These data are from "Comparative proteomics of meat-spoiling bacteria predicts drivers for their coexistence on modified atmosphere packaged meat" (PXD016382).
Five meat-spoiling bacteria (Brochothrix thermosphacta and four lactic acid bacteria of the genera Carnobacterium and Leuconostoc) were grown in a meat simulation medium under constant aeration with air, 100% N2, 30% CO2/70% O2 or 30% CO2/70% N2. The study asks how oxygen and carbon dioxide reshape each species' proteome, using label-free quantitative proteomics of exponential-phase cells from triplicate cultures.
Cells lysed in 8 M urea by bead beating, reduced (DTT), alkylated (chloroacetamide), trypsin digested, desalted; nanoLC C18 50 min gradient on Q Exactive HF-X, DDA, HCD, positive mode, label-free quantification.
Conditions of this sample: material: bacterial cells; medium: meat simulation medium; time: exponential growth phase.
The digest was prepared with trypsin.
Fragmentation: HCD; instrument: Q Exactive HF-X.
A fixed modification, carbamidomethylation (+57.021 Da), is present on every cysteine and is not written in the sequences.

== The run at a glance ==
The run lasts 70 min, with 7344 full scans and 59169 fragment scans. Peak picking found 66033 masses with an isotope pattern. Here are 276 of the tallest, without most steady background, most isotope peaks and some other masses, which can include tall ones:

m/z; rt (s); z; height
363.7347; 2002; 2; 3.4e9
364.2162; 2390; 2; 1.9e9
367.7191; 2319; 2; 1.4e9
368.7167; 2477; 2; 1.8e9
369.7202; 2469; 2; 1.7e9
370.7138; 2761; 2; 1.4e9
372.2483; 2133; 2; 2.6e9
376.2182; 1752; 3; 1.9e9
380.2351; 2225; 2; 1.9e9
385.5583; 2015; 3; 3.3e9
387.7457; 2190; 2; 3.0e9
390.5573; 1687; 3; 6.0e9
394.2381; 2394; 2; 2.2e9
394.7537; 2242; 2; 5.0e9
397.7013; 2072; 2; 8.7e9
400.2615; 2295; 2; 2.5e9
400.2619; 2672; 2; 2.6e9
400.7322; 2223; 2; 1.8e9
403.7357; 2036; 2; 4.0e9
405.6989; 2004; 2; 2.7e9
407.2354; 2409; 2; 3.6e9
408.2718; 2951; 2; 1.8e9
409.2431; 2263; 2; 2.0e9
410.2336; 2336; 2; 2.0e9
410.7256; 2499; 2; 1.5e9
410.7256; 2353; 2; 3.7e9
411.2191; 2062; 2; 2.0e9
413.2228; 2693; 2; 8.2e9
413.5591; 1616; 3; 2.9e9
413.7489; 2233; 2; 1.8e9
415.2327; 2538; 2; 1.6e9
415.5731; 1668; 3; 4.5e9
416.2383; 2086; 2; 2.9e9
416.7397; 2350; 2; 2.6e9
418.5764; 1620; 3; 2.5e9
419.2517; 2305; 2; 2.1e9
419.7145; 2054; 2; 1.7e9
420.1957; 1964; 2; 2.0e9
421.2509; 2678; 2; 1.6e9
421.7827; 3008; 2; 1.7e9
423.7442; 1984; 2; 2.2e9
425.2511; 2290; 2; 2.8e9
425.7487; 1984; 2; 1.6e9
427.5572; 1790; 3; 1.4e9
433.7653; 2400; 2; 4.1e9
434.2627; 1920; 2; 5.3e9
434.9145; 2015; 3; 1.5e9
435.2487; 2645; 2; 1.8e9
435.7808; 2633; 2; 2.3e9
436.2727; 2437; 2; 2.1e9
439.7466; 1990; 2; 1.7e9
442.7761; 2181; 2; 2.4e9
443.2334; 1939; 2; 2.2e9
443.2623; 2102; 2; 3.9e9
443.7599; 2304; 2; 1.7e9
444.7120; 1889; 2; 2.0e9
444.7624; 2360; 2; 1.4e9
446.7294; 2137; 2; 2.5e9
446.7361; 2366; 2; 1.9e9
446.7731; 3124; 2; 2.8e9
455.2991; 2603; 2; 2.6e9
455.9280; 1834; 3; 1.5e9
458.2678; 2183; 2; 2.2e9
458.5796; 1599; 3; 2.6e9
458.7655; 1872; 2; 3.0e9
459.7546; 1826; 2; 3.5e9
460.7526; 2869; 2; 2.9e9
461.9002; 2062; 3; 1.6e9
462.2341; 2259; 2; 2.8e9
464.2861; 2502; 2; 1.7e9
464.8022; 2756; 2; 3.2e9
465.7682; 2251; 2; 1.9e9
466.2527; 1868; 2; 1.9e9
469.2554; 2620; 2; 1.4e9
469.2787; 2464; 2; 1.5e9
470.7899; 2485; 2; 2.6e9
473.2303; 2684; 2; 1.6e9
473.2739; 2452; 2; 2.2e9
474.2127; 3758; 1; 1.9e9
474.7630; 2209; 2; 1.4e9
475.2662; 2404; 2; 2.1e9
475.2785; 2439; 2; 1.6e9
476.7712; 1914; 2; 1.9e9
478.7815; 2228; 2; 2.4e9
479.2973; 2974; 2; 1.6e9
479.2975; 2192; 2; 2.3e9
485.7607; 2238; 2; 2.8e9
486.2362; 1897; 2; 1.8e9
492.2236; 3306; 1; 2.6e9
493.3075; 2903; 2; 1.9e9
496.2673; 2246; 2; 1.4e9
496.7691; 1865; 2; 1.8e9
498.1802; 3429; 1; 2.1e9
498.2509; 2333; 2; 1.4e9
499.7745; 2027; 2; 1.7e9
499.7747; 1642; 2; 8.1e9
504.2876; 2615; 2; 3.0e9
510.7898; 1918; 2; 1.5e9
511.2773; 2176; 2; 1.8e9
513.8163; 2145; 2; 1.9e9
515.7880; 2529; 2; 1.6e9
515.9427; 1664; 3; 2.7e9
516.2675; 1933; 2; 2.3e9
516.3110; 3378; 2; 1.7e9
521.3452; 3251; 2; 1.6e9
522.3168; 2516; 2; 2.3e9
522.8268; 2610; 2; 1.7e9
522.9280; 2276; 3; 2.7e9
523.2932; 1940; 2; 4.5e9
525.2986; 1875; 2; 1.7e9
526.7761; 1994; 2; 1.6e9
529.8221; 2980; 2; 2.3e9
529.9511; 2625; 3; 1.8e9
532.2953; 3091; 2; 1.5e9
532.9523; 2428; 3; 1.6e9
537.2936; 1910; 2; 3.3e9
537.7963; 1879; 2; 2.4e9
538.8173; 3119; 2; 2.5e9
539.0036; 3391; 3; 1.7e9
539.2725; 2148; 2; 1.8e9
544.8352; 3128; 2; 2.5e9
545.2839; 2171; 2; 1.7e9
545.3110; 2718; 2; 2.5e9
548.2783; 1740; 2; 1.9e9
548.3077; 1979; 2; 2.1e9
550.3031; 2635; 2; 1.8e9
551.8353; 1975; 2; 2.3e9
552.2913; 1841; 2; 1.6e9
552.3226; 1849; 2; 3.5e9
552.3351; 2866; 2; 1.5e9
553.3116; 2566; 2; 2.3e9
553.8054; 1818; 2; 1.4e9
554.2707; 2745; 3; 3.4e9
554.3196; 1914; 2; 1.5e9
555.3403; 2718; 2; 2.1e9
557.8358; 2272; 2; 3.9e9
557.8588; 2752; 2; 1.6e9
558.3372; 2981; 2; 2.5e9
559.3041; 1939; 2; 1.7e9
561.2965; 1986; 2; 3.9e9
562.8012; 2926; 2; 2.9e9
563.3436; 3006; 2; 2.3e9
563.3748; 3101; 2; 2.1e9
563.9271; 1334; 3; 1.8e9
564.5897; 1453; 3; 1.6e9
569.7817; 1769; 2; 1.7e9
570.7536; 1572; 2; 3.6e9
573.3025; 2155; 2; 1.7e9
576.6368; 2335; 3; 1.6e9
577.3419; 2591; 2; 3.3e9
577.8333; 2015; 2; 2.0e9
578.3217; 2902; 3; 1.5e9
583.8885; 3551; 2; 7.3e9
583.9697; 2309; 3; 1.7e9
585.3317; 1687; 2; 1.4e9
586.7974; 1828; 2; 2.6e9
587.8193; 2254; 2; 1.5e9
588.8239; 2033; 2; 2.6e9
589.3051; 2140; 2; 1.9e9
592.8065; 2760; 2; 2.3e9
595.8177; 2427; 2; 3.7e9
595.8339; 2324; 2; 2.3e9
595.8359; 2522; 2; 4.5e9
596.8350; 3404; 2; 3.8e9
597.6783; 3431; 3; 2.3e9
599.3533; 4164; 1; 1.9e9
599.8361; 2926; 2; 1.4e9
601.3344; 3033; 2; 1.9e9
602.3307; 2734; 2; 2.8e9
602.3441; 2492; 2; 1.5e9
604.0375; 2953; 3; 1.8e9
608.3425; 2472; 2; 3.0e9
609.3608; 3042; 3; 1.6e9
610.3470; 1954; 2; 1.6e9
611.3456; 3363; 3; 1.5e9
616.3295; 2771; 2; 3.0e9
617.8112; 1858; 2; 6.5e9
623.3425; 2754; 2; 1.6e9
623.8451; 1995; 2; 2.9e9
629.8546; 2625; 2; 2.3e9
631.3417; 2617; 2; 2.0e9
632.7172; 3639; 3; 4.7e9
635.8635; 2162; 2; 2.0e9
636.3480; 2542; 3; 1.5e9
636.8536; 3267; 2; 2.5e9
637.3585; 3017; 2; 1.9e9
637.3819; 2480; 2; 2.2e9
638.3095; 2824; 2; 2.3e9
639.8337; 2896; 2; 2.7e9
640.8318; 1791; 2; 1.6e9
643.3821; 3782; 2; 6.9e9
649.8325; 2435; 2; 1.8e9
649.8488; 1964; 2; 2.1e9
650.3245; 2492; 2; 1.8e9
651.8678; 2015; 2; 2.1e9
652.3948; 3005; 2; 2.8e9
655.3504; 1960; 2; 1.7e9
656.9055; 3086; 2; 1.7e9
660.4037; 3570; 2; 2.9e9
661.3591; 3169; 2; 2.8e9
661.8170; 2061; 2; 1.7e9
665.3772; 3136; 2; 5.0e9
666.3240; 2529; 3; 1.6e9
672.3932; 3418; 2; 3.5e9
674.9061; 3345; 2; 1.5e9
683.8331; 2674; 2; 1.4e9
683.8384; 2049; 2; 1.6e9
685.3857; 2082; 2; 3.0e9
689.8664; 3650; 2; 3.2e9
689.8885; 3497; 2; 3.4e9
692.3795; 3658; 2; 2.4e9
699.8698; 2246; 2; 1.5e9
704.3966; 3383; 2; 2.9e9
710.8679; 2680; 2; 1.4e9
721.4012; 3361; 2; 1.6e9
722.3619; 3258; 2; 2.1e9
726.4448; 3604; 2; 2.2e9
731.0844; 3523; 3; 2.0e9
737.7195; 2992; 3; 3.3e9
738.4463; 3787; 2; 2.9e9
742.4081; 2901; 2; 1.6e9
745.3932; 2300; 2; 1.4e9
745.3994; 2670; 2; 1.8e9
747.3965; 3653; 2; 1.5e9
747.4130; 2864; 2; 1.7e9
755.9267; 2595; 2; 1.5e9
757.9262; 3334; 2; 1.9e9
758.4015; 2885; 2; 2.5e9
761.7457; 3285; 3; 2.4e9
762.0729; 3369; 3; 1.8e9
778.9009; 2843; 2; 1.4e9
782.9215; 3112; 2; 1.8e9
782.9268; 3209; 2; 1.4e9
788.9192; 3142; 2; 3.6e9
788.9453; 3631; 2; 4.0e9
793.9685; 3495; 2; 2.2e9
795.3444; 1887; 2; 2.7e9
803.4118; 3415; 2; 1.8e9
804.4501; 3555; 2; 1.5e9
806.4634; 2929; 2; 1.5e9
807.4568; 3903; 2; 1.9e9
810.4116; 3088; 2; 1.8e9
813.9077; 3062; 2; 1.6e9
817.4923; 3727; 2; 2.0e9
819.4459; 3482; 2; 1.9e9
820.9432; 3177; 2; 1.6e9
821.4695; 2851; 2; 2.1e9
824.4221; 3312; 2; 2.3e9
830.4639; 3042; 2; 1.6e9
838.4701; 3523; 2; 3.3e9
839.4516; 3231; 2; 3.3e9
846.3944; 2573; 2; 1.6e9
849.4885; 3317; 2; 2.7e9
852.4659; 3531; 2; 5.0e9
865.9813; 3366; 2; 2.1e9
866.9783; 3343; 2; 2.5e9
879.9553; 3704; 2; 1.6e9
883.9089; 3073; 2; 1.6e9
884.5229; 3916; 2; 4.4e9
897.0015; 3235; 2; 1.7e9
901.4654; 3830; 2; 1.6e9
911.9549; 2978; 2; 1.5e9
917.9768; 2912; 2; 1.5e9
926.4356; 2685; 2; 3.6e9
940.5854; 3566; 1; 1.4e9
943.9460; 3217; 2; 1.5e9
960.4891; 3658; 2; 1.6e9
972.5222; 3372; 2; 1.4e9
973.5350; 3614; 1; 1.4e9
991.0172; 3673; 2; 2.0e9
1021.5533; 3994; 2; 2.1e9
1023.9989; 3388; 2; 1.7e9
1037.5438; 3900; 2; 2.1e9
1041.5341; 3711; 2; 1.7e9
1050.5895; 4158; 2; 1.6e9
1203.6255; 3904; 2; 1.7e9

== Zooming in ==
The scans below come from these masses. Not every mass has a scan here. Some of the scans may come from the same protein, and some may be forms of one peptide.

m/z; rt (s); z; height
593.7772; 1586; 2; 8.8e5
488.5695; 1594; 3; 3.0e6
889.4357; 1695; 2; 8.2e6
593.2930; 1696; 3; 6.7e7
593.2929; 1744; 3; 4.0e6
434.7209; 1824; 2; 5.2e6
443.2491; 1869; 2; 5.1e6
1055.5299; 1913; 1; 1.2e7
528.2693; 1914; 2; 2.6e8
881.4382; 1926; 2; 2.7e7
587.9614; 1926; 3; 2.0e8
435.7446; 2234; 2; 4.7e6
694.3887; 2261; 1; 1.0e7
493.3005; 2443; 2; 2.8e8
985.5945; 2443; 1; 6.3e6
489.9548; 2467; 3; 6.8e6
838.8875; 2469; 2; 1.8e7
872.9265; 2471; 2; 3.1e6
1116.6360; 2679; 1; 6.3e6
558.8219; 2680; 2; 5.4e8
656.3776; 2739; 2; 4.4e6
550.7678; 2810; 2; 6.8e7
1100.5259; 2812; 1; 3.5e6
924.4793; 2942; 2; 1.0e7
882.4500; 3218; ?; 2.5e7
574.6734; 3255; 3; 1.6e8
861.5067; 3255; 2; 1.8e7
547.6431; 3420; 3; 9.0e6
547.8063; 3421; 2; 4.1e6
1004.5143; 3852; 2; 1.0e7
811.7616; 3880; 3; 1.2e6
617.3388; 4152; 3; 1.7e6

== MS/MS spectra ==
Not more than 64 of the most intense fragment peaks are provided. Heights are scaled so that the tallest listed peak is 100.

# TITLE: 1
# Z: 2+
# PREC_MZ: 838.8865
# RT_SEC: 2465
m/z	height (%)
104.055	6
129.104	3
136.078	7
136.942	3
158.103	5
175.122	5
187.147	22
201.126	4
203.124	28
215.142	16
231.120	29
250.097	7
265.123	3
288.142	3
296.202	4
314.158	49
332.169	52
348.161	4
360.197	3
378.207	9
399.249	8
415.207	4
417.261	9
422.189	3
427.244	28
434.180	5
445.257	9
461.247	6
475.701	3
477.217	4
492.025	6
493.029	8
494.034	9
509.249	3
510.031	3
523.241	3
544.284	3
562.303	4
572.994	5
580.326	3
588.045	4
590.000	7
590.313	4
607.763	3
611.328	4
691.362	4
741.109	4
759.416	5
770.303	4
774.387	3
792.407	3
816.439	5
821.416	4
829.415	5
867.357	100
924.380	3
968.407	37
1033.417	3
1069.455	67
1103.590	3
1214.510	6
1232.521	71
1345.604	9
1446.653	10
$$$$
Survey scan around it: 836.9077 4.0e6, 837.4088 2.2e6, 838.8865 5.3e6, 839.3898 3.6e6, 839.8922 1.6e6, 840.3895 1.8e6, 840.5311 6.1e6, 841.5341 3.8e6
What each peak is:
mz,ion
104.055,imm M
136.078,imm Y
175.122,y1+
187.147,internal TI-CO
201.126,internal VT
203.124,a2+
215.142,internal TI
231.120,b2+
265.123,internal YT
314.158,b3-H2O+
332.169,b3+
360.197,internal TIY-H2O
378.207,internal TIY
417.261,a4+
422.189,y3+
427.244,b4-H2O+
434.180,y7++
445.257,b4+
475.701,y8-H2O++
523.241,y4+
590.313,b5-H2O+
607.763,y10-H2O++
691.362,b6-H2O+
770.303,y6+
792.407,b7-H2O+
867.357,y7+
968.407,y8+
1069.455,y9+
1214.510,y10-H2O+
1232.521,y10+
1345.604,y11+
1446.653,y12+
Best hit: MVTIYTTPSCTSCR 99%
Source protein: Regulatory protein Spx (Redox-active center Transcription regulation) (spxA, A0A1D2KDF5)

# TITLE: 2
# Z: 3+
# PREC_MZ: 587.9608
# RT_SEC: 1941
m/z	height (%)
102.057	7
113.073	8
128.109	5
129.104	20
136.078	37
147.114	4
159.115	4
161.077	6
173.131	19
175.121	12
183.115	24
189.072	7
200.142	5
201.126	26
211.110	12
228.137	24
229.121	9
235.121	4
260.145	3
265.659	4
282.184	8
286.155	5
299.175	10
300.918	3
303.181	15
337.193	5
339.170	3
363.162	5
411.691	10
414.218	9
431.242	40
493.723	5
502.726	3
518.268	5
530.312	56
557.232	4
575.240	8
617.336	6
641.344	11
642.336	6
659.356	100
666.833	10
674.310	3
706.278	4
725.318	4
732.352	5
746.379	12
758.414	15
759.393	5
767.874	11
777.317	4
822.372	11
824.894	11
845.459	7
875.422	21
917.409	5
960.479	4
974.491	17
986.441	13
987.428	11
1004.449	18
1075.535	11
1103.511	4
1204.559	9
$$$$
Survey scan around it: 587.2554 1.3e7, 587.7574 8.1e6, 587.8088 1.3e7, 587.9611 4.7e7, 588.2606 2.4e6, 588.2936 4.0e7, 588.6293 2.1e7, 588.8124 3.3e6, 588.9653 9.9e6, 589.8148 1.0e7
What each peak is:
mz,ion
102.057,imm E
175.121,y1+
200.142,a2+
201.126,internal VE-CO
211.110,b2-NH3+
228.137,b2+
229.121,internal VE
260.145,internal MK
265.659,y4++
286.155,y2-NH3+
299.175,b3+
303.181,y2+
414.218,y3-NH3+
431.242,y3+
493.723,b9-H2O++
502.726,b9++
530.312,y4+
641.344,y5-H2O+
659.356,y5+
666.833,y11++
732.352,y12++
767.874,y13++
824.894,y14++
845.459,y7+
917.409,b8+
960.479,y8+
986.441,b9-H2O+
987.428,b9-NH3+
1004.449,b9+
1103.511,b10+
1204.559,y10+
Best hit: LNAMKEDDSVEVQQR 99%
Source protein: DUF1797 domain-containing protein (ykuJ, A0A1D2KYE3)

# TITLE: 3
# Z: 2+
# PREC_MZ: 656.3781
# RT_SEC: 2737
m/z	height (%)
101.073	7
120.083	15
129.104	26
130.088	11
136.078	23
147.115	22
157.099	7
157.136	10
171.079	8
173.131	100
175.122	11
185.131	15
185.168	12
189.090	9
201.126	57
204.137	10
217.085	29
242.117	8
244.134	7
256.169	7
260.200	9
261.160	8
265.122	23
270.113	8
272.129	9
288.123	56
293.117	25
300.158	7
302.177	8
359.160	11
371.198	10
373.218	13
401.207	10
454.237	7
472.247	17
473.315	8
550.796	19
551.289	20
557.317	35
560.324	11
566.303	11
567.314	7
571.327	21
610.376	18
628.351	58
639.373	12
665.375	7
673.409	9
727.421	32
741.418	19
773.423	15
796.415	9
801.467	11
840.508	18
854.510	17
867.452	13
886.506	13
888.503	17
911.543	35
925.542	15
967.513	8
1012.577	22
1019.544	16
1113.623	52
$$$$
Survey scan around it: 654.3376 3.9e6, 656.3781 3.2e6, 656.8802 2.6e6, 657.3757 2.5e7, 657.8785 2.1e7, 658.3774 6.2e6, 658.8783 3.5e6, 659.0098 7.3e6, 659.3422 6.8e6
What each peak is:
mz,ion
129.104,y1-H2O+
130.088,y1-NH3+
147.115,y1+
189.090,a2+
204.137,y2+
217.085,b2+
256.169,internal AIA
270.113,b3-H2O+
288.123,b3+
300.158,internal DAI
371.198,internal DAIA
401.207,b4+
454.237,b5-H2O+
472.247,b5+
571.327,y6+
628.351,y7+
727.421,y8+
741.418,b8+
840.508,y9+
911.543,y10+
Best hit: TDAIALVGPNGVGK 99%
Source protein: ABC transporter ATP-binding protein (CNY62_02695, A0A1D2L7Y9)
Probable co-eluting peptide: VGDTAAMVASFNK (2+, m/z 655.83): b2+ 157.099, y2+ 261.160, b3+ 272.129, y5+ 566.303, y6+ 665.375, y7+ 796.415, y8+ 867.452

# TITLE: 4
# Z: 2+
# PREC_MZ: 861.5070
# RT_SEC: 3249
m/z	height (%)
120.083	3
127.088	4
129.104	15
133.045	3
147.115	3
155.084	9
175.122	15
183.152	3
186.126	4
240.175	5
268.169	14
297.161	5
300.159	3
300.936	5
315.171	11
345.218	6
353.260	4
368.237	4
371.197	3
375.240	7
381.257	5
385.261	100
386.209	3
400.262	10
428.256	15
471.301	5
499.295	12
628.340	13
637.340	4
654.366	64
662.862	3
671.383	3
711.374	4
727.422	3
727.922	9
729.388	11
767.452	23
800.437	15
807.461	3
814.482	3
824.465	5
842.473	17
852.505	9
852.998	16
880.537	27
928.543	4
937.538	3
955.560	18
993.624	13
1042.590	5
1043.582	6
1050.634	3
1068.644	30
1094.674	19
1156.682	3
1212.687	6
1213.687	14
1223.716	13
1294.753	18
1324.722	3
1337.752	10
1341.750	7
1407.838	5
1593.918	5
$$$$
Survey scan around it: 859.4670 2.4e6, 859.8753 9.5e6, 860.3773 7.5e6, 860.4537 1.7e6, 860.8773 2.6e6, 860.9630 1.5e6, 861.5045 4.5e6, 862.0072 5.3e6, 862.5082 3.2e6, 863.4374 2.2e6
What each peak is:
mz,ion
127.088,internal PG-CO
155.084,internal PG
175.122,y1+
186.126,b2+
268.169,internal LPG
297.161,b3-H2O+
300.159,internal GEI
315.171,b3+
368.237,y3-NH3+
371.197,internal GEIA
381.257,internal LLPG
385.261,y3+
400.262,a4+
428.256,b4+
471.301,a5+
499.295,b5+
628.340,b6+
637.340,y6-NH3+
654.366,y6+
711.374,b7-H2O+
729.388,b7+
767.452,y7+
814.482,a8+
824.465,b8-H2O+
842.473,b8+
852.505,precursor-H2O++
852.998,precursor-NH3++
880.537,y8+
955.560,b9+
993.624,y9+
1050.634,b10-H2O+
1068.644,b10+
1094.674,y10+
1223.716,y11+
1294.753,y12+
1337.752,b13+
1407.838,y13+
1593.918,y15+
Best hit: KGEIAETILLPGDPLR 99%
Source protein: Purine nucleoside phosphorylase DeoD-type (deoD, A0A1D2K8X1)

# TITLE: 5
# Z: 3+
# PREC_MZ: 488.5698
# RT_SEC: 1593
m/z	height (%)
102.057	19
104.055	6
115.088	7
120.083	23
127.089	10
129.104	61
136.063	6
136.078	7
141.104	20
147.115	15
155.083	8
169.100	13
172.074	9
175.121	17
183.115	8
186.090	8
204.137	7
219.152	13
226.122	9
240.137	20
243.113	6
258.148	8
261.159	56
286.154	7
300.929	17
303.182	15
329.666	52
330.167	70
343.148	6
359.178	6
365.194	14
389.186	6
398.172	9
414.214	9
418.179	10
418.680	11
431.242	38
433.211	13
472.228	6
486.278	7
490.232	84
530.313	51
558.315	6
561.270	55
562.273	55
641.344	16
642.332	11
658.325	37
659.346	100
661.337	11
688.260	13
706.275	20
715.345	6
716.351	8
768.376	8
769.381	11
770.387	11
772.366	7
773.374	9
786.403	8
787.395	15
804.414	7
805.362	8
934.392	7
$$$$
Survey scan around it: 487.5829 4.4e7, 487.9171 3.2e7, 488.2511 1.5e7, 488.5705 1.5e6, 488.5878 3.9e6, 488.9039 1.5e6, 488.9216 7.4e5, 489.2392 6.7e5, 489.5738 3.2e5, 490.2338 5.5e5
Relative to scan 2, this peptide measures about 298.17 Da lighter. Shared peaks include that scan's y1+, y2+, y3+, y4+ and y5+. Moved by the same mass: scan 2's b9+ to 706.275 (b6+ here).
What each peak is:
mz,ion
102.057,imm E
104.055,imm M
175.121,y1+
186.090,b3-H2O++
286.154,y2-NH3+
303.182,y2+
359.178,y9+++
389.186,b3+
414.214,y3-NH3+
431.242,y3+
472.228,y8-NH3++
530.313,y4+
641.344,y5-H2O+
642.332,y5-NH3+
658.325,y11-NH3++
659.346,y5+
688.260,b6-H2O+
706.275,b6+
805.362,b7+
934.392,b8+
Best hit: MKEDDSVEVQQR 99%
Source protein: DUF1797 domain-containing protein (ykuJ, A0A1D2KYE3)

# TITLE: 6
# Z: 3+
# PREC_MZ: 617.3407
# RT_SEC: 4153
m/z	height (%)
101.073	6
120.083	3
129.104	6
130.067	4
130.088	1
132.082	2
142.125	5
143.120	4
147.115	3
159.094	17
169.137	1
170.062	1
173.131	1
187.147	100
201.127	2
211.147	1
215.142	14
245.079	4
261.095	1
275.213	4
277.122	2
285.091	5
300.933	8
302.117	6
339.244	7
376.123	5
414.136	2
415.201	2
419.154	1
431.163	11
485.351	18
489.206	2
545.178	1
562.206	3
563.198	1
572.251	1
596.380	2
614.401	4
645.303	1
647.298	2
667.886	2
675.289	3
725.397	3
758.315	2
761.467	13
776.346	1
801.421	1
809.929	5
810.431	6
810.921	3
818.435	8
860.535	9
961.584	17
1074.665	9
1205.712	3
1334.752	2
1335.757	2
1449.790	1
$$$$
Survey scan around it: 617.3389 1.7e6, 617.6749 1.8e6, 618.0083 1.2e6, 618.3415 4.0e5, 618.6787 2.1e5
What each peak is:
mz,ion
120.083,imm F
129.104,y1-H2O+
130.088,y1-NH3+
147.115,y1+
159.094,imm W
173.131,internal TV-CO
187.147,a2+
201.127,internal TV
211.147,internal PL
215.142,b2+
245.079,internal DE
261.095,internal EM
275.213,y2+
277.122,internal FE
302.117,internal WD
339.244,internal PLK
376.123,internal DEM
415.201,internal IWD
431.163,internal WDE
485.351,y4+
489.206,internal DEML
562.206,internal WDEM
596.380,y5-H2O+
614.401,y5+
645.303,b5+
667.886,y11++
725.397,y12++
761.467,y6+
776.346,b6+
809.929,y13-NH3++
810.431,y13-NH3++ M+1
818.435,y13++
860.535,y7+
961.584,y8+
1074.665,y9+
1205.712,y10+
1334.752,y11+
1335.757,y11+ M+1
1449.790,y12+
Best hit: TIWDEMLTVFEPLKK 99%
Source protein: ABC transporter ATP-binding protein (CNY62_02695, A0A1D2L7Y9)

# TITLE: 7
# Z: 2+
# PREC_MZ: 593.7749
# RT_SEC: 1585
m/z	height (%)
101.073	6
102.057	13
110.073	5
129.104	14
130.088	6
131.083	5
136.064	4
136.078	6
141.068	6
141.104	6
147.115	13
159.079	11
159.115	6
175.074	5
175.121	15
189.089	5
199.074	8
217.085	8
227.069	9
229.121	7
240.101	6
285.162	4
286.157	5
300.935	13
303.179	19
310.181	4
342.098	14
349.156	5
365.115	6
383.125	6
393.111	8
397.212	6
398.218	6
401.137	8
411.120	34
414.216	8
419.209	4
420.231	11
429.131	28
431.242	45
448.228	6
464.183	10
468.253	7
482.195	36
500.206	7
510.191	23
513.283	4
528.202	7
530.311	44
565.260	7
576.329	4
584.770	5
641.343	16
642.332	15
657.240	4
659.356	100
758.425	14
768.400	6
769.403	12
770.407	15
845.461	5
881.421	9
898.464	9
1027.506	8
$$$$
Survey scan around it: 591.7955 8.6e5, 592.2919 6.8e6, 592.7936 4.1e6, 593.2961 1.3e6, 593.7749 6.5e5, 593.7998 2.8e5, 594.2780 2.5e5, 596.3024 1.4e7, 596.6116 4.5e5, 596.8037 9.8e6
What each peak is:
mz,ion
101.073,imm Q
102.057,a1+
175.121,y1+
217.085,a2+
227.069,b2-H2O+
229.121,internal VE
286.157,y2-NH3+
303.179,y2+
342.098,b3+
401.137,a4+
411.120,b4-H2O+
414.216,y3-NH3+
429.131,b4+
431.242,y3+
500.206,a5+
510.191,b5-H2O+
513.283,y4-NH3+
528.202,b5+
530.311,y4+
584.770,precursor-H2O++
641.343,y5-H2O+
642.332,y5-NH3+
657.240,b6+
659.356,y5+
758.425,y6+
845.461,y7+
Best hit: EDD(-h2o)SVEVQQR 35% or ED(-h2o)DSVEVQQR 35% or E(-h2o)DDSVEVQQR 15%
The site of the modification is ambiguous.
Source protein: DUF1797 domain-containing protein (ykuJ, A0A1D2KYE3)

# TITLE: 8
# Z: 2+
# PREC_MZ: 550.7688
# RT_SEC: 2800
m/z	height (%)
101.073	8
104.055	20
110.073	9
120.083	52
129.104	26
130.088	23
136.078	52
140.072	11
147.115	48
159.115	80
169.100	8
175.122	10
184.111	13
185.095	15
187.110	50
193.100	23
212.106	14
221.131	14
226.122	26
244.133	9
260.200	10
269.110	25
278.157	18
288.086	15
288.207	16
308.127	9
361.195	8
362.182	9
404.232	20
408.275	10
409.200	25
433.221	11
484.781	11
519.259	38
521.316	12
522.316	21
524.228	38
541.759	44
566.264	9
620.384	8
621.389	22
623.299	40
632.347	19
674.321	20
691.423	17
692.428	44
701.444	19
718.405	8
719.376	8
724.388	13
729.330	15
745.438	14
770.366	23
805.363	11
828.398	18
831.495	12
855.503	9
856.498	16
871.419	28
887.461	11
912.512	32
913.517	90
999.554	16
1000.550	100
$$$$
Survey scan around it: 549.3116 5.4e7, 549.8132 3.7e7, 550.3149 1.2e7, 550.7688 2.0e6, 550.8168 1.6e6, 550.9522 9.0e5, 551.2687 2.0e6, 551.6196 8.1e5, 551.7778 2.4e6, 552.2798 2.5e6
What each peak is:
mz,ion
101.073,a1+
104.055,imm M
120.083,imm F
129.104,y1-H2O+
130.088,y1-NH3+
147.115,y1+
212.106,b2-H2O+
278.157,y2+
409.200,y3+
524.228,y4+
541.759,precursor-H2O++
623.299,y5+
674.321,b6-H2O+
770.366,y6+
805.363,b7-H2O+
871.419,y7+
Best hit: QTTFVDMMK 99%
Source protein: Purine nucleoside phosphorylase DeoD-type (deoD, A0A1D2K8X1)
Probable co-eluting peptide: VSGYAVNFIK (2+, m/z 549.31): b2+ 187.110, b3+ 244.133, y2+ 260.200, y4+ 521.316, y5+ 620.384, y6+ 691.423

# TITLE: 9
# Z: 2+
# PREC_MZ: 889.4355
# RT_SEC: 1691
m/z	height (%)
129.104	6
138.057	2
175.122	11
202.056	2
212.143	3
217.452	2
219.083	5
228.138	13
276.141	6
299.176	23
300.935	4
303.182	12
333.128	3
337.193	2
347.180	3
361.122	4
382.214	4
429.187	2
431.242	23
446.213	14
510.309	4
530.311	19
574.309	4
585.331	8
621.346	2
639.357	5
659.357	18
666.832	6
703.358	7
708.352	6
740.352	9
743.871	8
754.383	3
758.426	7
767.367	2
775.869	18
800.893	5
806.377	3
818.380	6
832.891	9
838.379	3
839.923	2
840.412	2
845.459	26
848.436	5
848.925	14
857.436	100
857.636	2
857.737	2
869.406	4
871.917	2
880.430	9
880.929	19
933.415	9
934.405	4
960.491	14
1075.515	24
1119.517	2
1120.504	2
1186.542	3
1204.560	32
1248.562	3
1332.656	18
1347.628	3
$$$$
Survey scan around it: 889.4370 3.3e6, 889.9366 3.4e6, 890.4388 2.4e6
Relative to scan 2, the neutral mass is about 16.00 Da heavier. The peaks in common include that scan's y2+, y3+, y4+, y5+, y7+, y8+, y10+ and y11++. Shifted by that mass, divided by the ion's charge: that scan's b8+ to 933.415, b10+ to 1119.517, y12++ to 740.352, y13++ to 775.869, y14++ to 832.891.
What each peak is:
mz,ion
175.122,y1+
219.083,internal AM(ox)
228.138,b2+
276.141,internal M(ox)K
299.176,b3+
303.182,y2+
333.128,internal NAM(ox)
347.180,internal AM(ox)K
382.214,b4-CH4SO+
429.187,b4-NH3+
431.242,y3+
446.213,b4+
510.309,b5-CH4SO+
530.311,y4+
574.309,b5+
639.357,b6-CH4SO+
659.357,y5+
666.832,y11++
703.358,b6+
708.352,y12-CH4SO++
740.352,y12++
743.871,y13-CH4SO++
754.383,b7-CH4SO+
758.426,y6+
775.869,y13++
800.893,y14-CH4SO++
818.380,b7+
832.891,y14++
845.459,y7+
857.436,precursor-CH4SO++
880.430,precursor-H2O++
880.929,precursor-NH3++
933.415,b8+
960.491,y8+
1075.515,y9+
1119.517,b10+
1186.542,y10-H2O+
1204.560,y10+
1248.562,b11+
1332.656,y11+
1347.628,b12+
Best hit: LNAM(ox)KEDDSVEVQQR 99%
Source protein: DUF1797 domain-containing protein (ykuJ, A0A1D2KYE3)

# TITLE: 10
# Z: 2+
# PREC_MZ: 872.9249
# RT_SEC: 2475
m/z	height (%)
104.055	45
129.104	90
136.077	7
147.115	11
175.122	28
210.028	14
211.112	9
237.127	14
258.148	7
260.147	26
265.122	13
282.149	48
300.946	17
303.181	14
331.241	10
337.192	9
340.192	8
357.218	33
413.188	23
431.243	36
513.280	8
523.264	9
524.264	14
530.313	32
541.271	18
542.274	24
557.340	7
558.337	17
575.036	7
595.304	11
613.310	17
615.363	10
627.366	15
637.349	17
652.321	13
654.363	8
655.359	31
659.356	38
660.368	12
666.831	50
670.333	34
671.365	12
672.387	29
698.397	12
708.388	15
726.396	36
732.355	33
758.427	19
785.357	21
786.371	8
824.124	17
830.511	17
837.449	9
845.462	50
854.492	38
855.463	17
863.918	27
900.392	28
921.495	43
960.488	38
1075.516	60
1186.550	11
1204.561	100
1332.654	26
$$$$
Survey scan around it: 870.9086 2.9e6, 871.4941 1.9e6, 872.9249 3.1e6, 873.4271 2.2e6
Against scan 2, the neutral mass is about 17.03 Da lighter. The peaks in common include scan 2's y3+, y4+, y5+, y7+, y8+, y10+, y11++ and y12++. Shifted by that mass: that scan's b2+ to 211.112, b3+ to 282.149, b8+ to 900.392.
What each peak is:
mz,ion
104.055,imm M
175.122,y1+
211.112,b2+
258.148,internal KE
260.147,internal MK
265.122,b3-NH3+
282.149,b3+
303.181,y2+
413.188,b4+
431.243,y3+
513.280,y4-NH3+
524.264,b5-NH3+
530.313,y4+
652.321,b6-H2O+
659.356,y5+
666.831,y11++
670.333,b6+
732.355,y12++
758.427,y6+
785.357,b7+
845.462,y7+
863.918,precursor-H2O++
900.392,b8+
960.488,y8+
1075.516,y9+
1186.550,y10-H2O+
1204.561,y10+
1332.654,y11+
Best hit: LN(-nh3)AMKEDDSVEVQQR 70%
Source protein: DUF1797 domain-containing protein (ykuJ, A0A1D2KYE3), if the peptide is right

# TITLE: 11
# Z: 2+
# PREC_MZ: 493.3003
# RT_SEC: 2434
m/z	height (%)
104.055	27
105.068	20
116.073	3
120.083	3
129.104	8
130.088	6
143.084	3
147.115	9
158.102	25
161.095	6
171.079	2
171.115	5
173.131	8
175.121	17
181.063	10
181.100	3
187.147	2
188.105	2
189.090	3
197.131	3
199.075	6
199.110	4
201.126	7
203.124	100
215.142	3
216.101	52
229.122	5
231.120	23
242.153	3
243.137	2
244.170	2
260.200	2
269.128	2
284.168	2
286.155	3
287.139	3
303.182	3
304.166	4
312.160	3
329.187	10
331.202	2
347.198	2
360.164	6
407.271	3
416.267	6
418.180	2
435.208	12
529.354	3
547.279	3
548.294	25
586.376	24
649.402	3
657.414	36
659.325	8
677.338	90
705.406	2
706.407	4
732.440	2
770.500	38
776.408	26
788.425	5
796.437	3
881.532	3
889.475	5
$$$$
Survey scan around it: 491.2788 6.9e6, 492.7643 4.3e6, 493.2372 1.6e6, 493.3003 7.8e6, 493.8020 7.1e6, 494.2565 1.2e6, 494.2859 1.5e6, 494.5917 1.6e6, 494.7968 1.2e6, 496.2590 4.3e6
What each peak is:
mz,ion
175.121,y1+
188.105,a2+
199.075,b2-NH3+
216.101,b2+
242.153,internal LAG
286.155,y2-NH3+
303.182,y2+
312.160,b3-NH3+
329.187,b3+
416.267,y3+
529.354,y4+
586.376,y5+
657.414,y6+
770.500,y7+
881.532,y8-NH3+
Best hit: SQLAGIIQR 99%
Source protein: DUF1797 domain-containing protein (ykuJ, A0A1D2KYE3)

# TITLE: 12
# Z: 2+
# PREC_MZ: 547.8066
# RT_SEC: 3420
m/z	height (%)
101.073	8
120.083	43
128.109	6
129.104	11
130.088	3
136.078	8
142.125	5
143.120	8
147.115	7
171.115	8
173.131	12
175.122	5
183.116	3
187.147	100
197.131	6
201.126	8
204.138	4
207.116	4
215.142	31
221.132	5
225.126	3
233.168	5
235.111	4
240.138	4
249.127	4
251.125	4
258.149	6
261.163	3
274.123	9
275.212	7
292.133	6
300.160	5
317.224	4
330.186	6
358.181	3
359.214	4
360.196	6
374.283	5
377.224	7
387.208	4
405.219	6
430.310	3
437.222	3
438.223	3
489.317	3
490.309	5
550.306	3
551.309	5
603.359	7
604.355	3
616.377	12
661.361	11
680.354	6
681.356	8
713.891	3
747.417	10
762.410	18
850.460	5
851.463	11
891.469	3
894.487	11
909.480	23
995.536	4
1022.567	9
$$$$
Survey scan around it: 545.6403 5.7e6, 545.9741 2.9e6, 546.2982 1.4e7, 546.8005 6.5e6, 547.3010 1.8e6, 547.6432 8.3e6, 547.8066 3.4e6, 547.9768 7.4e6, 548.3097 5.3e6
What each peak is:
mz,ion
120.083,imm F
129.104,y1-H2O+
130.088,y1-NH3+
147.115,y1+
173.131,a2+
183.116,b2-H2O+
201.126,b2+
204.138,y2+
300.160,internal GEL
317.224,y3+
330.186,b3-H2O+
430.310,y4+
616.377,y6+
747.417,y7+
891.469,b8+
894.487,y8+
995.536,y9+
Best hit: VTFMGELLGK 99%
Source protein: Fe/B12 periplasmic-binding domain-containing protein (CNY62_04545, A0A1D2LUY3)
Probable co-eluting peptide: TILGSFLFTGDDVKK (3+, m/z 547.64): b2+ 215.142, y2+ 275.212, y3+ 374.283, y6+ 661.361, y7+ 762.410, y8+ 909.480, y9+ 1022.567

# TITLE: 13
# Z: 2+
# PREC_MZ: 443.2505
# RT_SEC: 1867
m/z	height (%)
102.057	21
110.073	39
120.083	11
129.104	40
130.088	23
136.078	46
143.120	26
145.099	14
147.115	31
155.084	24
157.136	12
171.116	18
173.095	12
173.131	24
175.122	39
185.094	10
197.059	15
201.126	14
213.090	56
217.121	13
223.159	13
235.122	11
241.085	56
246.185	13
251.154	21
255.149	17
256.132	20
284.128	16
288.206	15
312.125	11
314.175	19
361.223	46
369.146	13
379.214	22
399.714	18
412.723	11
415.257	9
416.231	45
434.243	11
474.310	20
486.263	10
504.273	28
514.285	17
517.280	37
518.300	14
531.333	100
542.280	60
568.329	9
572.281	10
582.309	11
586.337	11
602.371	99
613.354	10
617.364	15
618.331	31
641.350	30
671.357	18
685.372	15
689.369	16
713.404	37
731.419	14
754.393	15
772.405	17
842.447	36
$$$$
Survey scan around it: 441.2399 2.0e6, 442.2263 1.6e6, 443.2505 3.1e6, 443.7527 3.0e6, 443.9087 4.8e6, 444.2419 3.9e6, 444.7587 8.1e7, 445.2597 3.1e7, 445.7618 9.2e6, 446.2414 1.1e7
What each peak is:
mz,ion
145.099,a2+
155.084,b2-H2O+
173.095,b2+
175.122,y1+
256.132,a3+
284.128,b3+
361.223,y3+
434.243,precursor-H2O++
474.310,y4+
531.333,y5+
602.371,y6+
713.404,y7+
Best hit: ATE(-h2o)AGLSVR 70% or AT(-h2o)EAGLSVR 20%
The site of the modification is ambiguous.
Source protein: Purine nucleoside phosphorylase DeoD-type (deoD, A0A1D2K8X1)

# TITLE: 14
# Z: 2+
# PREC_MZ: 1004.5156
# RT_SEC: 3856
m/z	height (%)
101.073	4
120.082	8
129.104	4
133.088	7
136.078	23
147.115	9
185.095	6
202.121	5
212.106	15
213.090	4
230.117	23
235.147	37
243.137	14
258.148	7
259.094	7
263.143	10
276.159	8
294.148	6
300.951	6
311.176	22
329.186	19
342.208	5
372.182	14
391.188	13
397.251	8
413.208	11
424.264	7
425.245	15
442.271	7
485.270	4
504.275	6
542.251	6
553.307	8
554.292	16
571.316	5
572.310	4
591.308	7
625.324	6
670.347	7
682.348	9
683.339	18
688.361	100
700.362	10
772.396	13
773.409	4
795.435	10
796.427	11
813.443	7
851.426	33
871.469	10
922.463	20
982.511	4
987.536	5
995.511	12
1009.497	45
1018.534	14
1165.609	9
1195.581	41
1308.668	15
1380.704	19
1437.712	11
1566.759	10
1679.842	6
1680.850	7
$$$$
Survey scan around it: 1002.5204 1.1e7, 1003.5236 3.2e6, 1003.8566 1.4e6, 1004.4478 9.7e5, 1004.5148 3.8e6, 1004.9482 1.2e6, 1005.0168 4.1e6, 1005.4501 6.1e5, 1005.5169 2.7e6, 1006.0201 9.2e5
What each peak is:
mz,ion
101.073,a1+
129.104,y1-H2O+
136.078,imm Y
147.115,y1+
185.095,internal PS
202.121,a2+
212.106,b2-H2O+
213.090,b2-NH3+
230.117,b2+
243.137,internal LE
258.148,y2-H2O+
259.094,internal EE
276.159,y2+
311.176,b3-H2O+
329.186,b3+
342.208,internal VLE
372.182,internal LEE
391.188,y3+
413.208,internal PSLD
424.264,b4-H2O+
425.245,b4-NH3+
442.271,b4+
485.270,internal LEEL
504.275,y4+
542.251,internal PSLDE
553.307,b5-H2O+
554.292,b5-NH3+
571.316,b5+
591.308,y5+
670.347,y6-H2O+
682.348,b6-H2O+
683.339,b6-NH3+
688.361,y6+
700.362,b6+
795.435,b7-H2O+
796.427,b7-NH3+
813.443,b7+
851.426,y7+
922.463,y8+
982.511,b8-NH3+
995.511,precursor-H2O++
1009.497,y9+
1195.581,y10+
1308.668,y11+
1437.712,y12+
1566.759,y13+
1679.842,y14+
1680.850,y14+ M+1
Best hit: QTVLEELWSAYPSLDEK 99%
Source protein: ABC transporter ATP-binding protein (CNY62_02695, A0A1D2L7Y9)

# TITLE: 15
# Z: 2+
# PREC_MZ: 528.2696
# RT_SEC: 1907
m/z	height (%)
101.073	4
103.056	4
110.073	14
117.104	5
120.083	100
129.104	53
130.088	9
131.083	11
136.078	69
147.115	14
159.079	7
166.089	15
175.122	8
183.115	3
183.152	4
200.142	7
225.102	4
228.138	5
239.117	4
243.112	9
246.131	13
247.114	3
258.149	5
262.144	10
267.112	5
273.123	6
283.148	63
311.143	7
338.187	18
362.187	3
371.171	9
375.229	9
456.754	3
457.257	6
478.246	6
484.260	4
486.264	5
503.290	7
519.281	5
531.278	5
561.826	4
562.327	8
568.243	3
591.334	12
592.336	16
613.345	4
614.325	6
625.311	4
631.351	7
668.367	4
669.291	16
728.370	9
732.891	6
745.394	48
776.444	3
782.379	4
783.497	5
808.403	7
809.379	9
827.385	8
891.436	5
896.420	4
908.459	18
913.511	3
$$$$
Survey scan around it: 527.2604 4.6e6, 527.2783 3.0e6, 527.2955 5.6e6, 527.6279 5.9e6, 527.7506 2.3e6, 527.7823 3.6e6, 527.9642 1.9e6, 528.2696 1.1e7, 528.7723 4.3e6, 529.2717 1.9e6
What each peak is:
mz,ion
101.073,imm Q
120.083,imm F
129.104,y1-H2O+
130.088,y1-NH3+
136.078,imm Y
147.115,y1+
243.112,internal NQ
262.144,y2+
283.148,a2+
311.143,b2+
371.171,internal NQQ
375.229,y3+
484.260,internal NQQL
486.264,y4-NH3+
503.290,y4+
613.345,y5-H2O+
614.325,y5-NH3+
631.351,y5+
728.370,y6-NH3+
745.394,y6+
891.436,y7-NH3+
908.459,y7+
Best hit: FYNQQLDK 99%
Source protein: Purine nucleoside phosphorylase DeoD-type (deoD, A0A1D2K8X1)

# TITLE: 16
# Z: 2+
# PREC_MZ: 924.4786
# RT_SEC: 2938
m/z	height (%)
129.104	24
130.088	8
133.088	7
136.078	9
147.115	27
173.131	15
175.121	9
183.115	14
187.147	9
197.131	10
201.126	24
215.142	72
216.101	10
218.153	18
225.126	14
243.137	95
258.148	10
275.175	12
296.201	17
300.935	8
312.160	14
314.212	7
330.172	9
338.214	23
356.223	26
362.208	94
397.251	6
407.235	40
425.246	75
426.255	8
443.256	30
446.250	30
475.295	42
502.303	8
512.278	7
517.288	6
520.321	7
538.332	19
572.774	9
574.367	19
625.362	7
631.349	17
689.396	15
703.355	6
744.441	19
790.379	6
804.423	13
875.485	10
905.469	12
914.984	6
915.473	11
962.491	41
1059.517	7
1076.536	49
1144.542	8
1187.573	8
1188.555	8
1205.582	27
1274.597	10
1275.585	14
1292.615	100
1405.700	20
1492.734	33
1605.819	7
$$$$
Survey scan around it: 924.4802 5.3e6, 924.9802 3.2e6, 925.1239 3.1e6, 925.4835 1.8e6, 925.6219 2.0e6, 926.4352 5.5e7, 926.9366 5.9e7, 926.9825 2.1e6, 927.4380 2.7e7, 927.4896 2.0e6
What each peak is:
mz,ion
129.104,y1-H2O+
130.088,y1-NH3+
147.115,y1+
173.131,internal LS-CO
183.115,internal LS-H2O
201.126,internal LS
215.142,a2+
216.101,internal SQ
225.126,b2-H2O+
243.137,b2+
258.148,y2-NH3+
275.175,y2+
296.201,internal ILS-H2O
312.160,internal LSE-H2O
314.212,internal ILS
330.172,internal LSE
338.214,b3-H2O+
356.223,b3+
362.208,y3+
425.246,b4-H2O+
443.256,b4+
475.295,y4+
538.332,b5-H2O+
574.367,y5+
625.362,b6-H2O+
689.396,y6+
703.355,y13++
804.423,y7+
905.469,y8+
915.473,precursor-H2O++
962.491,y9+
1059.517,y10-NH3+
1076.536,y10+
1187.573,y11-H2O+
1188.555,y11-NH3+
1205.582,y11+
1274.597,b12+
1275.585,y12-NH3+
1292.615,y12+
1405.700,y13+
1492.734,y14+
1605.819,y15+
Best hit: EILSLSENGTDDVISQK 99%
Source protein: Regulatory protein Spx (Redox-active center Transcription regulation) (spxA, A0A1D2KDF5)

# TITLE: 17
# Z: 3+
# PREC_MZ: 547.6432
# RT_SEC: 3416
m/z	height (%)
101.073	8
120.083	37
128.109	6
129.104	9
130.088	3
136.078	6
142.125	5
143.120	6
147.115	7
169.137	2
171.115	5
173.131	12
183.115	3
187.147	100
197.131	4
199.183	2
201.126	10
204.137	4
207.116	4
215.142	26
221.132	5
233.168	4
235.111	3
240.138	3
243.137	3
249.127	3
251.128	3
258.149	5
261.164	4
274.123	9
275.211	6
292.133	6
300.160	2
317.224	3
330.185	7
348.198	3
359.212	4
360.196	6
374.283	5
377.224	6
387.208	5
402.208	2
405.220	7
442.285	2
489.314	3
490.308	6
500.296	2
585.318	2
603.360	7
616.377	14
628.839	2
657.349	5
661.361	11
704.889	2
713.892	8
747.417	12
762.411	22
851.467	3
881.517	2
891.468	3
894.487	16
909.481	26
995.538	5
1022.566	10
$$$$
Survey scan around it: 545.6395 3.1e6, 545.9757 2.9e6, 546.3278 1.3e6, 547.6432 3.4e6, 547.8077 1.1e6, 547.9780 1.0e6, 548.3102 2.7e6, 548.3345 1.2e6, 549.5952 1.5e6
What each peak is:
mz,ion
120.083,imm F
129.104,y1-H2O+
130.088,y1-NH3+
143.120,internal LG-CO
147.115,y1+
171.115,internal LG
187.147,a2+
197.131,b2-H2O+
207.116,internal SF-CO
215.142,b2+
221.132,internal FT-CO
233.168,internal FL-CO
235.111,internal SF
240.138,internal LGS-H2O
249.127,internal FT
258.149,internal LGS
261.164,internal FL
274.123,internal GSF-H2O
275.211,y2+
292.133,internal GSF
374.283,y3+
405.220,internal LGSF
489.314,y4+
585.318,y10++
628.839,y11++
657.349,y12++
661.361,y6+
704.889,y13-H2O++
713.892,y13++
762.411,y7+
891.468,y8-H2O+
909.481,y8+
1022.566,y9+
Best hit: TILGSFLFTGDDVKK 99%
Source protein: ABC transporter ATP-binding protein (CNY62_02695, A0A1D2L7Y9)
Probable co-eluting peptide: VTFMGELLGK (2+, m/z 547.81): b2+ 201.126, y2+ 204.137, y3+ 317.224, b3+ 348.198, y6+ 616.377, y7+ 747.417, y8+ 894.487, y9+ 995.538

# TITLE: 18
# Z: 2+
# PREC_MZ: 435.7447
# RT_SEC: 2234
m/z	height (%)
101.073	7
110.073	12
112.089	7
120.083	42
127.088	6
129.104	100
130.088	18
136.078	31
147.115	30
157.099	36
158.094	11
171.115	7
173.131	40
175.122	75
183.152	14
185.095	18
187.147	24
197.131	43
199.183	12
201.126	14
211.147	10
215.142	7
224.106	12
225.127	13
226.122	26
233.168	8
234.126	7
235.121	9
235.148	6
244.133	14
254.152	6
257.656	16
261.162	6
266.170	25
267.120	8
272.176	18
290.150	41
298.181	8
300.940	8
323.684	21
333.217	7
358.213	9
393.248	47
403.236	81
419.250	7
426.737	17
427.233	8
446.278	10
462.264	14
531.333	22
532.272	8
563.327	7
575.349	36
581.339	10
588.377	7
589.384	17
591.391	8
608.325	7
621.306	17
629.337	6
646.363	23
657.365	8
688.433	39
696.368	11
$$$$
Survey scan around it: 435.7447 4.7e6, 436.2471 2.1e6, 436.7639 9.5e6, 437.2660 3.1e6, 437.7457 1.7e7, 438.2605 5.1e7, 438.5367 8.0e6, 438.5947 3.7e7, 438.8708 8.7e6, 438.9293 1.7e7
What each peak is:
mz,ion
101.073,imm Q
112.089,imm R-NH3
158.094,y1-NH3+
175.122,y1+
197.131,a2+
225.127,b2+
257.656,y4-NH3++
266.170,y4++
290.150,y2+
323.684,y5++
403.236,y3+
426.737,precursor-H2O++
427.233,precursor-NH3++
531.333,y4+
563.327,b5-H2O+
581.339,b5+
629.337,y5-NH3+
646.363,y5+
696.368,b6+
Best hit: (pyro)-QLDKLDR 99%
Source protein: ABC transporter ATP-binding protein (CNY62_02695, A0A1D2L7Y9)

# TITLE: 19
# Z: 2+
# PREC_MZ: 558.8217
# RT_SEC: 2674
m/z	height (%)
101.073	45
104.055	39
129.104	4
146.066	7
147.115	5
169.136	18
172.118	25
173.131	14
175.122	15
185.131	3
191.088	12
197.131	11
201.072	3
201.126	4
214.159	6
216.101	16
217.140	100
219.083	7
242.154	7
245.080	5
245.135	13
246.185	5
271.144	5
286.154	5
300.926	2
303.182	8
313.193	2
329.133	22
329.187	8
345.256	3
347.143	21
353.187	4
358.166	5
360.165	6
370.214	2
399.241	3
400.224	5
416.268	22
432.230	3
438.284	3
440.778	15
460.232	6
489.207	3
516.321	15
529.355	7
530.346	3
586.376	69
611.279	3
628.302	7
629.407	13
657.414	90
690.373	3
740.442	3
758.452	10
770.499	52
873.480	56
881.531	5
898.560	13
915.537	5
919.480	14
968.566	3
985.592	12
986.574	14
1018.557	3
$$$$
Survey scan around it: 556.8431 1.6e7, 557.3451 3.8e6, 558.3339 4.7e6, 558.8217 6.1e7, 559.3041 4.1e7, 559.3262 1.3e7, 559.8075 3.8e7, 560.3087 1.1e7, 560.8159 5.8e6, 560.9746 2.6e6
Relative to scan 11, the neutral mass is about 131.04 Da heavier. Shared peaks include that scan's y1+, y2+, y3+, y4+, y5+, y6+ and y7+. Moved by the same mass: scan 11's b2+ to 347.143 (b3+ here), b3+ to 460.232 (b4+ here).
What each peak is:
mz,ion
101.073,imm Q
104.055,imm M
175.122,y1+
185.131,internal LA
191.088,a2+
201.072,b2-H2O+
214.159,internal QL-CO
216.101,internal SQ
219.083,b2+
242.154,internal QL
286.154,y2-NH3+
303.182,y2+
313.193,internal QLA
329.133,b3-H2O+
329.187,internal SQL
347.143,b3+
370.214,internal QLAG
399.241,y3-NH3+
400.224,internal SQLA
416.268,y3+
460.232,b4+
529.355,y4+
586.376,y5+
657.414,y6+
770.499,y7+
881.531,y8-NH3+
898.560,y8+
968.566,y9-NH3+
985.592,y9+
Best hit: MSQLAGIIQR 99%
Source protein: DUF1797 domain-containing protein (ykuJ, A0A1D2KYE3)
Probable co-eluting peptide: MIDEIGNVVK (2+, m/z 559.31): y1+ 147.115, b2+ 245.135, y2+ 246.185, y3+ 345.256, b3+ 360.165, b4+ 489.207, y5+ 516.321, y6+ 629.407, y7+ 758.452, y8+ 873.480

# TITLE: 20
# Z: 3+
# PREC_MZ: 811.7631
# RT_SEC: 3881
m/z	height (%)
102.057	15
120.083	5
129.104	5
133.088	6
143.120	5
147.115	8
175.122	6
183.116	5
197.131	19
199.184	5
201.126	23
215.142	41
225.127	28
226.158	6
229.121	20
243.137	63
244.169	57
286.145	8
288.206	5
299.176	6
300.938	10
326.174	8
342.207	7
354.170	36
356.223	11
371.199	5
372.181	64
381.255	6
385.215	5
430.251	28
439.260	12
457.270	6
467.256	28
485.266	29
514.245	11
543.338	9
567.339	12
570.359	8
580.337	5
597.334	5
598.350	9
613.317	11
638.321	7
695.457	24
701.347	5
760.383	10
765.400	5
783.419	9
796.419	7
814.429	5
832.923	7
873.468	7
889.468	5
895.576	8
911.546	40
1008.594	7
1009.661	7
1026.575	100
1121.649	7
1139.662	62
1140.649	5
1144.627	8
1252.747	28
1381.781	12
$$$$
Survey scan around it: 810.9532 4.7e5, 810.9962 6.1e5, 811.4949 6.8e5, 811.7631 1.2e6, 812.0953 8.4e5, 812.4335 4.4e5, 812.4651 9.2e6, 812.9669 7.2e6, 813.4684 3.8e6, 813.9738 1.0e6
What each peak is:
mz,ion
102.057,a1+
120.083,imm F
175.122,y1+
201.126,a2+
229.121,b2+
299.176,internal NAL
342.207,b3+
372.181,y6-NH3++
485.266,y8-NH3++
514.245,y4+
613.317,y5+
638.321,b6-H2O+
760.383,y6+
832.923,y14++
873.468,y7+
889.468,y15++
1144.627,y10+
Best hit: EVLENALIDYEGTLLFVSHDR 99%
Source protein: ABC transporter ATP-binding protein (CNY62_02695, A0A1D2L7Y9)
Probable co-eluting peptide: ELELLDTPGILWPK (2+, m/z 812.46): y1+ 147.115, b2+ 243.137, y2+ 244.169, y3+ 430.251, y4+ 543.338, b5+ 598.350, b7+ 814.429, y8+ 911.546, y9+ 1026.575, y10+ 1139.662, y11+ 1252.747

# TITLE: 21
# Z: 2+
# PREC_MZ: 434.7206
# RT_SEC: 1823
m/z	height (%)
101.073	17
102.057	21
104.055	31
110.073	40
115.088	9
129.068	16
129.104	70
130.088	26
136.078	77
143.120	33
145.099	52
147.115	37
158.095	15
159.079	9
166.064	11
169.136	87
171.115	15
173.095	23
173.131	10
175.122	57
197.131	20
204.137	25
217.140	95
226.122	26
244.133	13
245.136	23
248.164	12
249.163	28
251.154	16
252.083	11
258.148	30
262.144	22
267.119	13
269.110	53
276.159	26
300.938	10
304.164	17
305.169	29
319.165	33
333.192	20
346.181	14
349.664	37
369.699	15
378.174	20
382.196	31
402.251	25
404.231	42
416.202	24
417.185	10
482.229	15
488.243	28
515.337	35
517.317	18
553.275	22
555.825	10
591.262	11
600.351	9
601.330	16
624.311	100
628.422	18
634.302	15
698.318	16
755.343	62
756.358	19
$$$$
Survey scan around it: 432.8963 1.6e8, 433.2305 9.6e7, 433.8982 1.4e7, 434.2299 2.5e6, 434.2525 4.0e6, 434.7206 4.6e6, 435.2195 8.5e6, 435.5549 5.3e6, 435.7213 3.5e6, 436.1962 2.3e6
What each peak is:
mz,ion
104.055,imm M
129.104,y1-H2O+
130.088,y1-NH3+
136.078,imm Y
147.115,y1+
217.140,a2+
244.133,y2-H2O+
245.136,b2+
262.144,y2+
378.174,y7++
482.229,y4+
553.275,y5+
624.311,y6+
755.343,y7+
Best hit: LMAAGYDK 99%
Source protein: Fe/B12 periplasmic-binding domain-containing protein (CNY62_04545, A0A1D2LUY3)

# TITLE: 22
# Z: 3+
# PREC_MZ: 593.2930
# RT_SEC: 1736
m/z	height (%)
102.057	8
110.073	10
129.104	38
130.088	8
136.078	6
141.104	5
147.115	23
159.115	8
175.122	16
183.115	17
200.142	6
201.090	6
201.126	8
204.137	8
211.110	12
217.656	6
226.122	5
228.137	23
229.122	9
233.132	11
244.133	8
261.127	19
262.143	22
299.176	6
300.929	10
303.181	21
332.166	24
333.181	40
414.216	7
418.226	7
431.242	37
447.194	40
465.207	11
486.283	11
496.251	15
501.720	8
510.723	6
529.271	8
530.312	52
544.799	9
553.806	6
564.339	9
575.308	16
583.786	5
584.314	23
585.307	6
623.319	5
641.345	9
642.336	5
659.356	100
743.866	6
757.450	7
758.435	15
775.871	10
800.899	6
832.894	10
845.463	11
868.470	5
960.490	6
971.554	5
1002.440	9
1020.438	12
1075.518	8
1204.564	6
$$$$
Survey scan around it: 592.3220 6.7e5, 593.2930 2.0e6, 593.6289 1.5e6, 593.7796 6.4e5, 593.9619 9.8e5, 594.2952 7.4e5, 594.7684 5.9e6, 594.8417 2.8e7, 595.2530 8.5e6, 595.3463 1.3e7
Same neutral mass as scan 9, in a different charge state. The peaks in common include scan 9's y5+, y6+, y7+, y8+, y9+, y10+, y13++ and y14++.
What each peak is:
mz,ion
102.057,imm E
175.122,y1+
200.142,a2+
201.126,internal VE-CO
211.110,b2-NH3+
228.137,b2+
229.122,internal VE
299.176,b3+
303.181,y2+
414.216,y3-NH3+
431.242,y3+
501.720,b9-H2O++
510.723,b9++
530.312,y4+
641.345,y5-H2O+
642.336,y5-NH3+
659.356,y5+
743.866,y13-CH4SO++
758.435,y6+
775.871,y13++
800.899,y14-CH4SO++
832.894,y14++
845.463,y7+
960.490,y8+
1002.440,b9-H2O+
1020.438,b9+
1075.518,y9+
1204.564,y10+
Best hit: LNAM(ox)KEDDSVEVQQR 99%
Source protein: DUF1797 domain-containing protein (ykuJ, A0A1D2KYE3)

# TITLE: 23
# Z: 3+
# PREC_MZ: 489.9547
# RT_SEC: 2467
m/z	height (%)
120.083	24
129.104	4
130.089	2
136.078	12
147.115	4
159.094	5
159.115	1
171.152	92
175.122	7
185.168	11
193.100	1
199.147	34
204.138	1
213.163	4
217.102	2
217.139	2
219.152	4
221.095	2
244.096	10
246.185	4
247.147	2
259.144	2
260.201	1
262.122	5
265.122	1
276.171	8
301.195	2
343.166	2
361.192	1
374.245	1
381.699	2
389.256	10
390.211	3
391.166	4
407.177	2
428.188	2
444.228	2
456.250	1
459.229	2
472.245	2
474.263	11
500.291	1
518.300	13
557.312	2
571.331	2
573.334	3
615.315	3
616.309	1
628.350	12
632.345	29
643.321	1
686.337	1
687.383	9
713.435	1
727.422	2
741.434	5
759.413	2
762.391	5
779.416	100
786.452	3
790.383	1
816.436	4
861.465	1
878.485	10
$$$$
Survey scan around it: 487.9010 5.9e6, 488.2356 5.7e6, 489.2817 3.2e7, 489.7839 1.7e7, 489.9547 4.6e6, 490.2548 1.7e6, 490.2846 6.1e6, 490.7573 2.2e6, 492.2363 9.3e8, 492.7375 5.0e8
Compared with scan 3, this peptide measures about 156.10 Da heavier. Recurring here: that scan's y1+, y2+, y6+ and y8+. Shifted by that mass: that scan's b3+ to 444.228 (b4+ here), b4+ to 557.312 (b5+ here), b5+ to 628.350 (b6+ here).
What each peak is:
mz,ion
129.104,y1-H2O+
130.089,y1-NH3+
147.115,y1+
204.138,y2+
444.228,b4+
557.312,b5+
571.331,y6+
628.350,b6+
727.422,y8+
741.434,b7+
Best hit: RTDAIALVGPNGVGK 90%
Source protein: ABC transporter ATP-binding protein (CNY62_02695, A0A1D2L7Y9)
Probable co-eluting peptide: VVFNEITR (2+, m/z 489.28): y1+ 175.122, b2+ 199.147, y2+ 276.171, y3+ 389.256, y4+ 518.300, y5+ 632.345, y6+ 779.416, y7+ 878.485

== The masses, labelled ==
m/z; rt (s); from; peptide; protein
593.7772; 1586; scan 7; EDD(-h2o)SVEVQQR (site uncertain); ykuJ
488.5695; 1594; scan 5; MKEDDSVEVQQR; ykuJ
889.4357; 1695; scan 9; LNAM(ox)KEDDSVEVQQR; ykuJ
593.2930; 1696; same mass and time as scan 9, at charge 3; LNAM(ox)KEDDSVEVQQR; ykuJ
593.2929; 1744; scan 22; LNAM(ox)KEDDSVEVQQR; ykuJ
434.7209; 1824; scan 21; LMAAGYDK; Fe/B12 periplasmic-binding domain-containing protein (A0A1D2LUY3)
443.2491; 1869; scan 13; ATE(-h2o)AGLSVR (site uncertain); deoD
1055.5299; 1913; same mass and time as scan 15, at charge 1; FYNQQLDK; deoD
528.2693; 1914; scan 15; FYNQQLDK; deoD
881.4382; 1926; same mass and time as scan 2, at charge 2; LNAMKEDDSVEVQQR; ykuJ
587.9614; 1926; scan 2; LNAMKEDDSVEVQQR; ykuJ
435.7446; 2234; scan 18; (pyro)-QLDKLDR; ABC transporter ATP-binding protein (A0A1D2L7Y9)
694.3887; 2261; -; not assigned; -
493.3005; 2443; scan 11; SQLAGIIQR; ykuJ
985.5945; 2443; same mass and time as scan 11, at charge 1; SQLAGIIQR; ykuJ
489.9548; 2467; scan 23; RTDAIALVGPNGVGK; ABC transporter ATP-binding protein (A0A1D2L7Y9)
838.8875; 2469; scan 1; MVTIYTTPSCTSCR; spxA
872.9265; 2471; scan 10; LN(-nh3)AMKEDDSVEVQQR (uncertain); ykuJ, if the peptide is right
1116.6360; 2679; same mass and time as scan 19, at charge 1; MSQLAGIIQR; ykuJ
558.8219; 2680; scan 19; MSQLAGIIQR; ykuJ
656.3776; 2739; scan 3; TDAIALVGPNGVGK; ABC transporter ATP-binding protein (A0A1D2L7Y9)
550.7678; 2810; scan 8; QTTFVDMMK; deoD
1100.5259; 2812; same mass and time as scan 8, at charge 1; QTTFVDMMK; deoD
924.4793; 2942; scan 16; EILSLSENGTDDVISQK; spxA
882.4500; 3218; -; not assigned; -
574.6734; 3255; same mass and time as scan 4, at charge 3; KGEIAETILLPGDPLR; deoD
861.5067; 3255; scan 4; KGEIAETILLPGDPLR; deoD
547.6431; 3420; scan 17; TILGSFLFTGDDVKK; ABC transporter ATP-binding protein (A0A1D2L7Y9)
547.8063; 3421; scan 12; VTFMGELLGK; Fe/B12 periplasmic-binding domain-containing protein (A0A1D2LUY3)
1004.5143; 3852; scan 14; QTVLEELWSAYPSLDEK; ABC transporter ATP-binding protein (A0A1D2L7Y9)
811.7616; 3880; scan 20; EVLENALIDYEGTLLFVSHDR; ABC transporter ATP-binding protein (A0A1D2L7Y9)
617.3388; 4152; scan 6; TIWDEMLTVFEPLKK; ABC transporter ATP-binding protein (A0A1D2L7Y9)

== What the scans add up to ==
- Scans 1 and 16: 2 peptides of Regulatory protein Spx (Redox-active center Transcription regulation) (spxA, A0A1D2KDF5). These scans cover residues 1-14 and 44-60 of its 136 residues.
- Scans 2, 5, 7, 9, 11, 19 and 22: 5 peptides of DUF1797 domain-containing protein (ykuJ, A0A1D2KYE3). These scans cover residues 1-25 of its 77 residues. Scan 10 may belong here too.
- Scans 3, 6, 14, 17, 18, 20 and 23: 7 peptides of ABC transporter ATP-binding protein (CNY62_02695, A0A1D2L7Y9). These scans cover residues 82-96, 299-305, 355-369, 409-425, 429-443 and 484-504 of its 642 residues.
- Scans 4, 8, 13 and 15: 4 peptides of Purine nucleoside phosphorylase DeoD-type (deoD, A0A1D2K8X1). These scans cover residues 9-24, 142-150, 160-167 and 218-226 of its 235 residues.
- Scans 12 and 21: 2 peptides of Fe/B12 periplasmic-binding domain-containing protein (CNY62_04545, A0A1D2LUY3). These scans cover residues 147-156 and 178-185 of its 310 residues.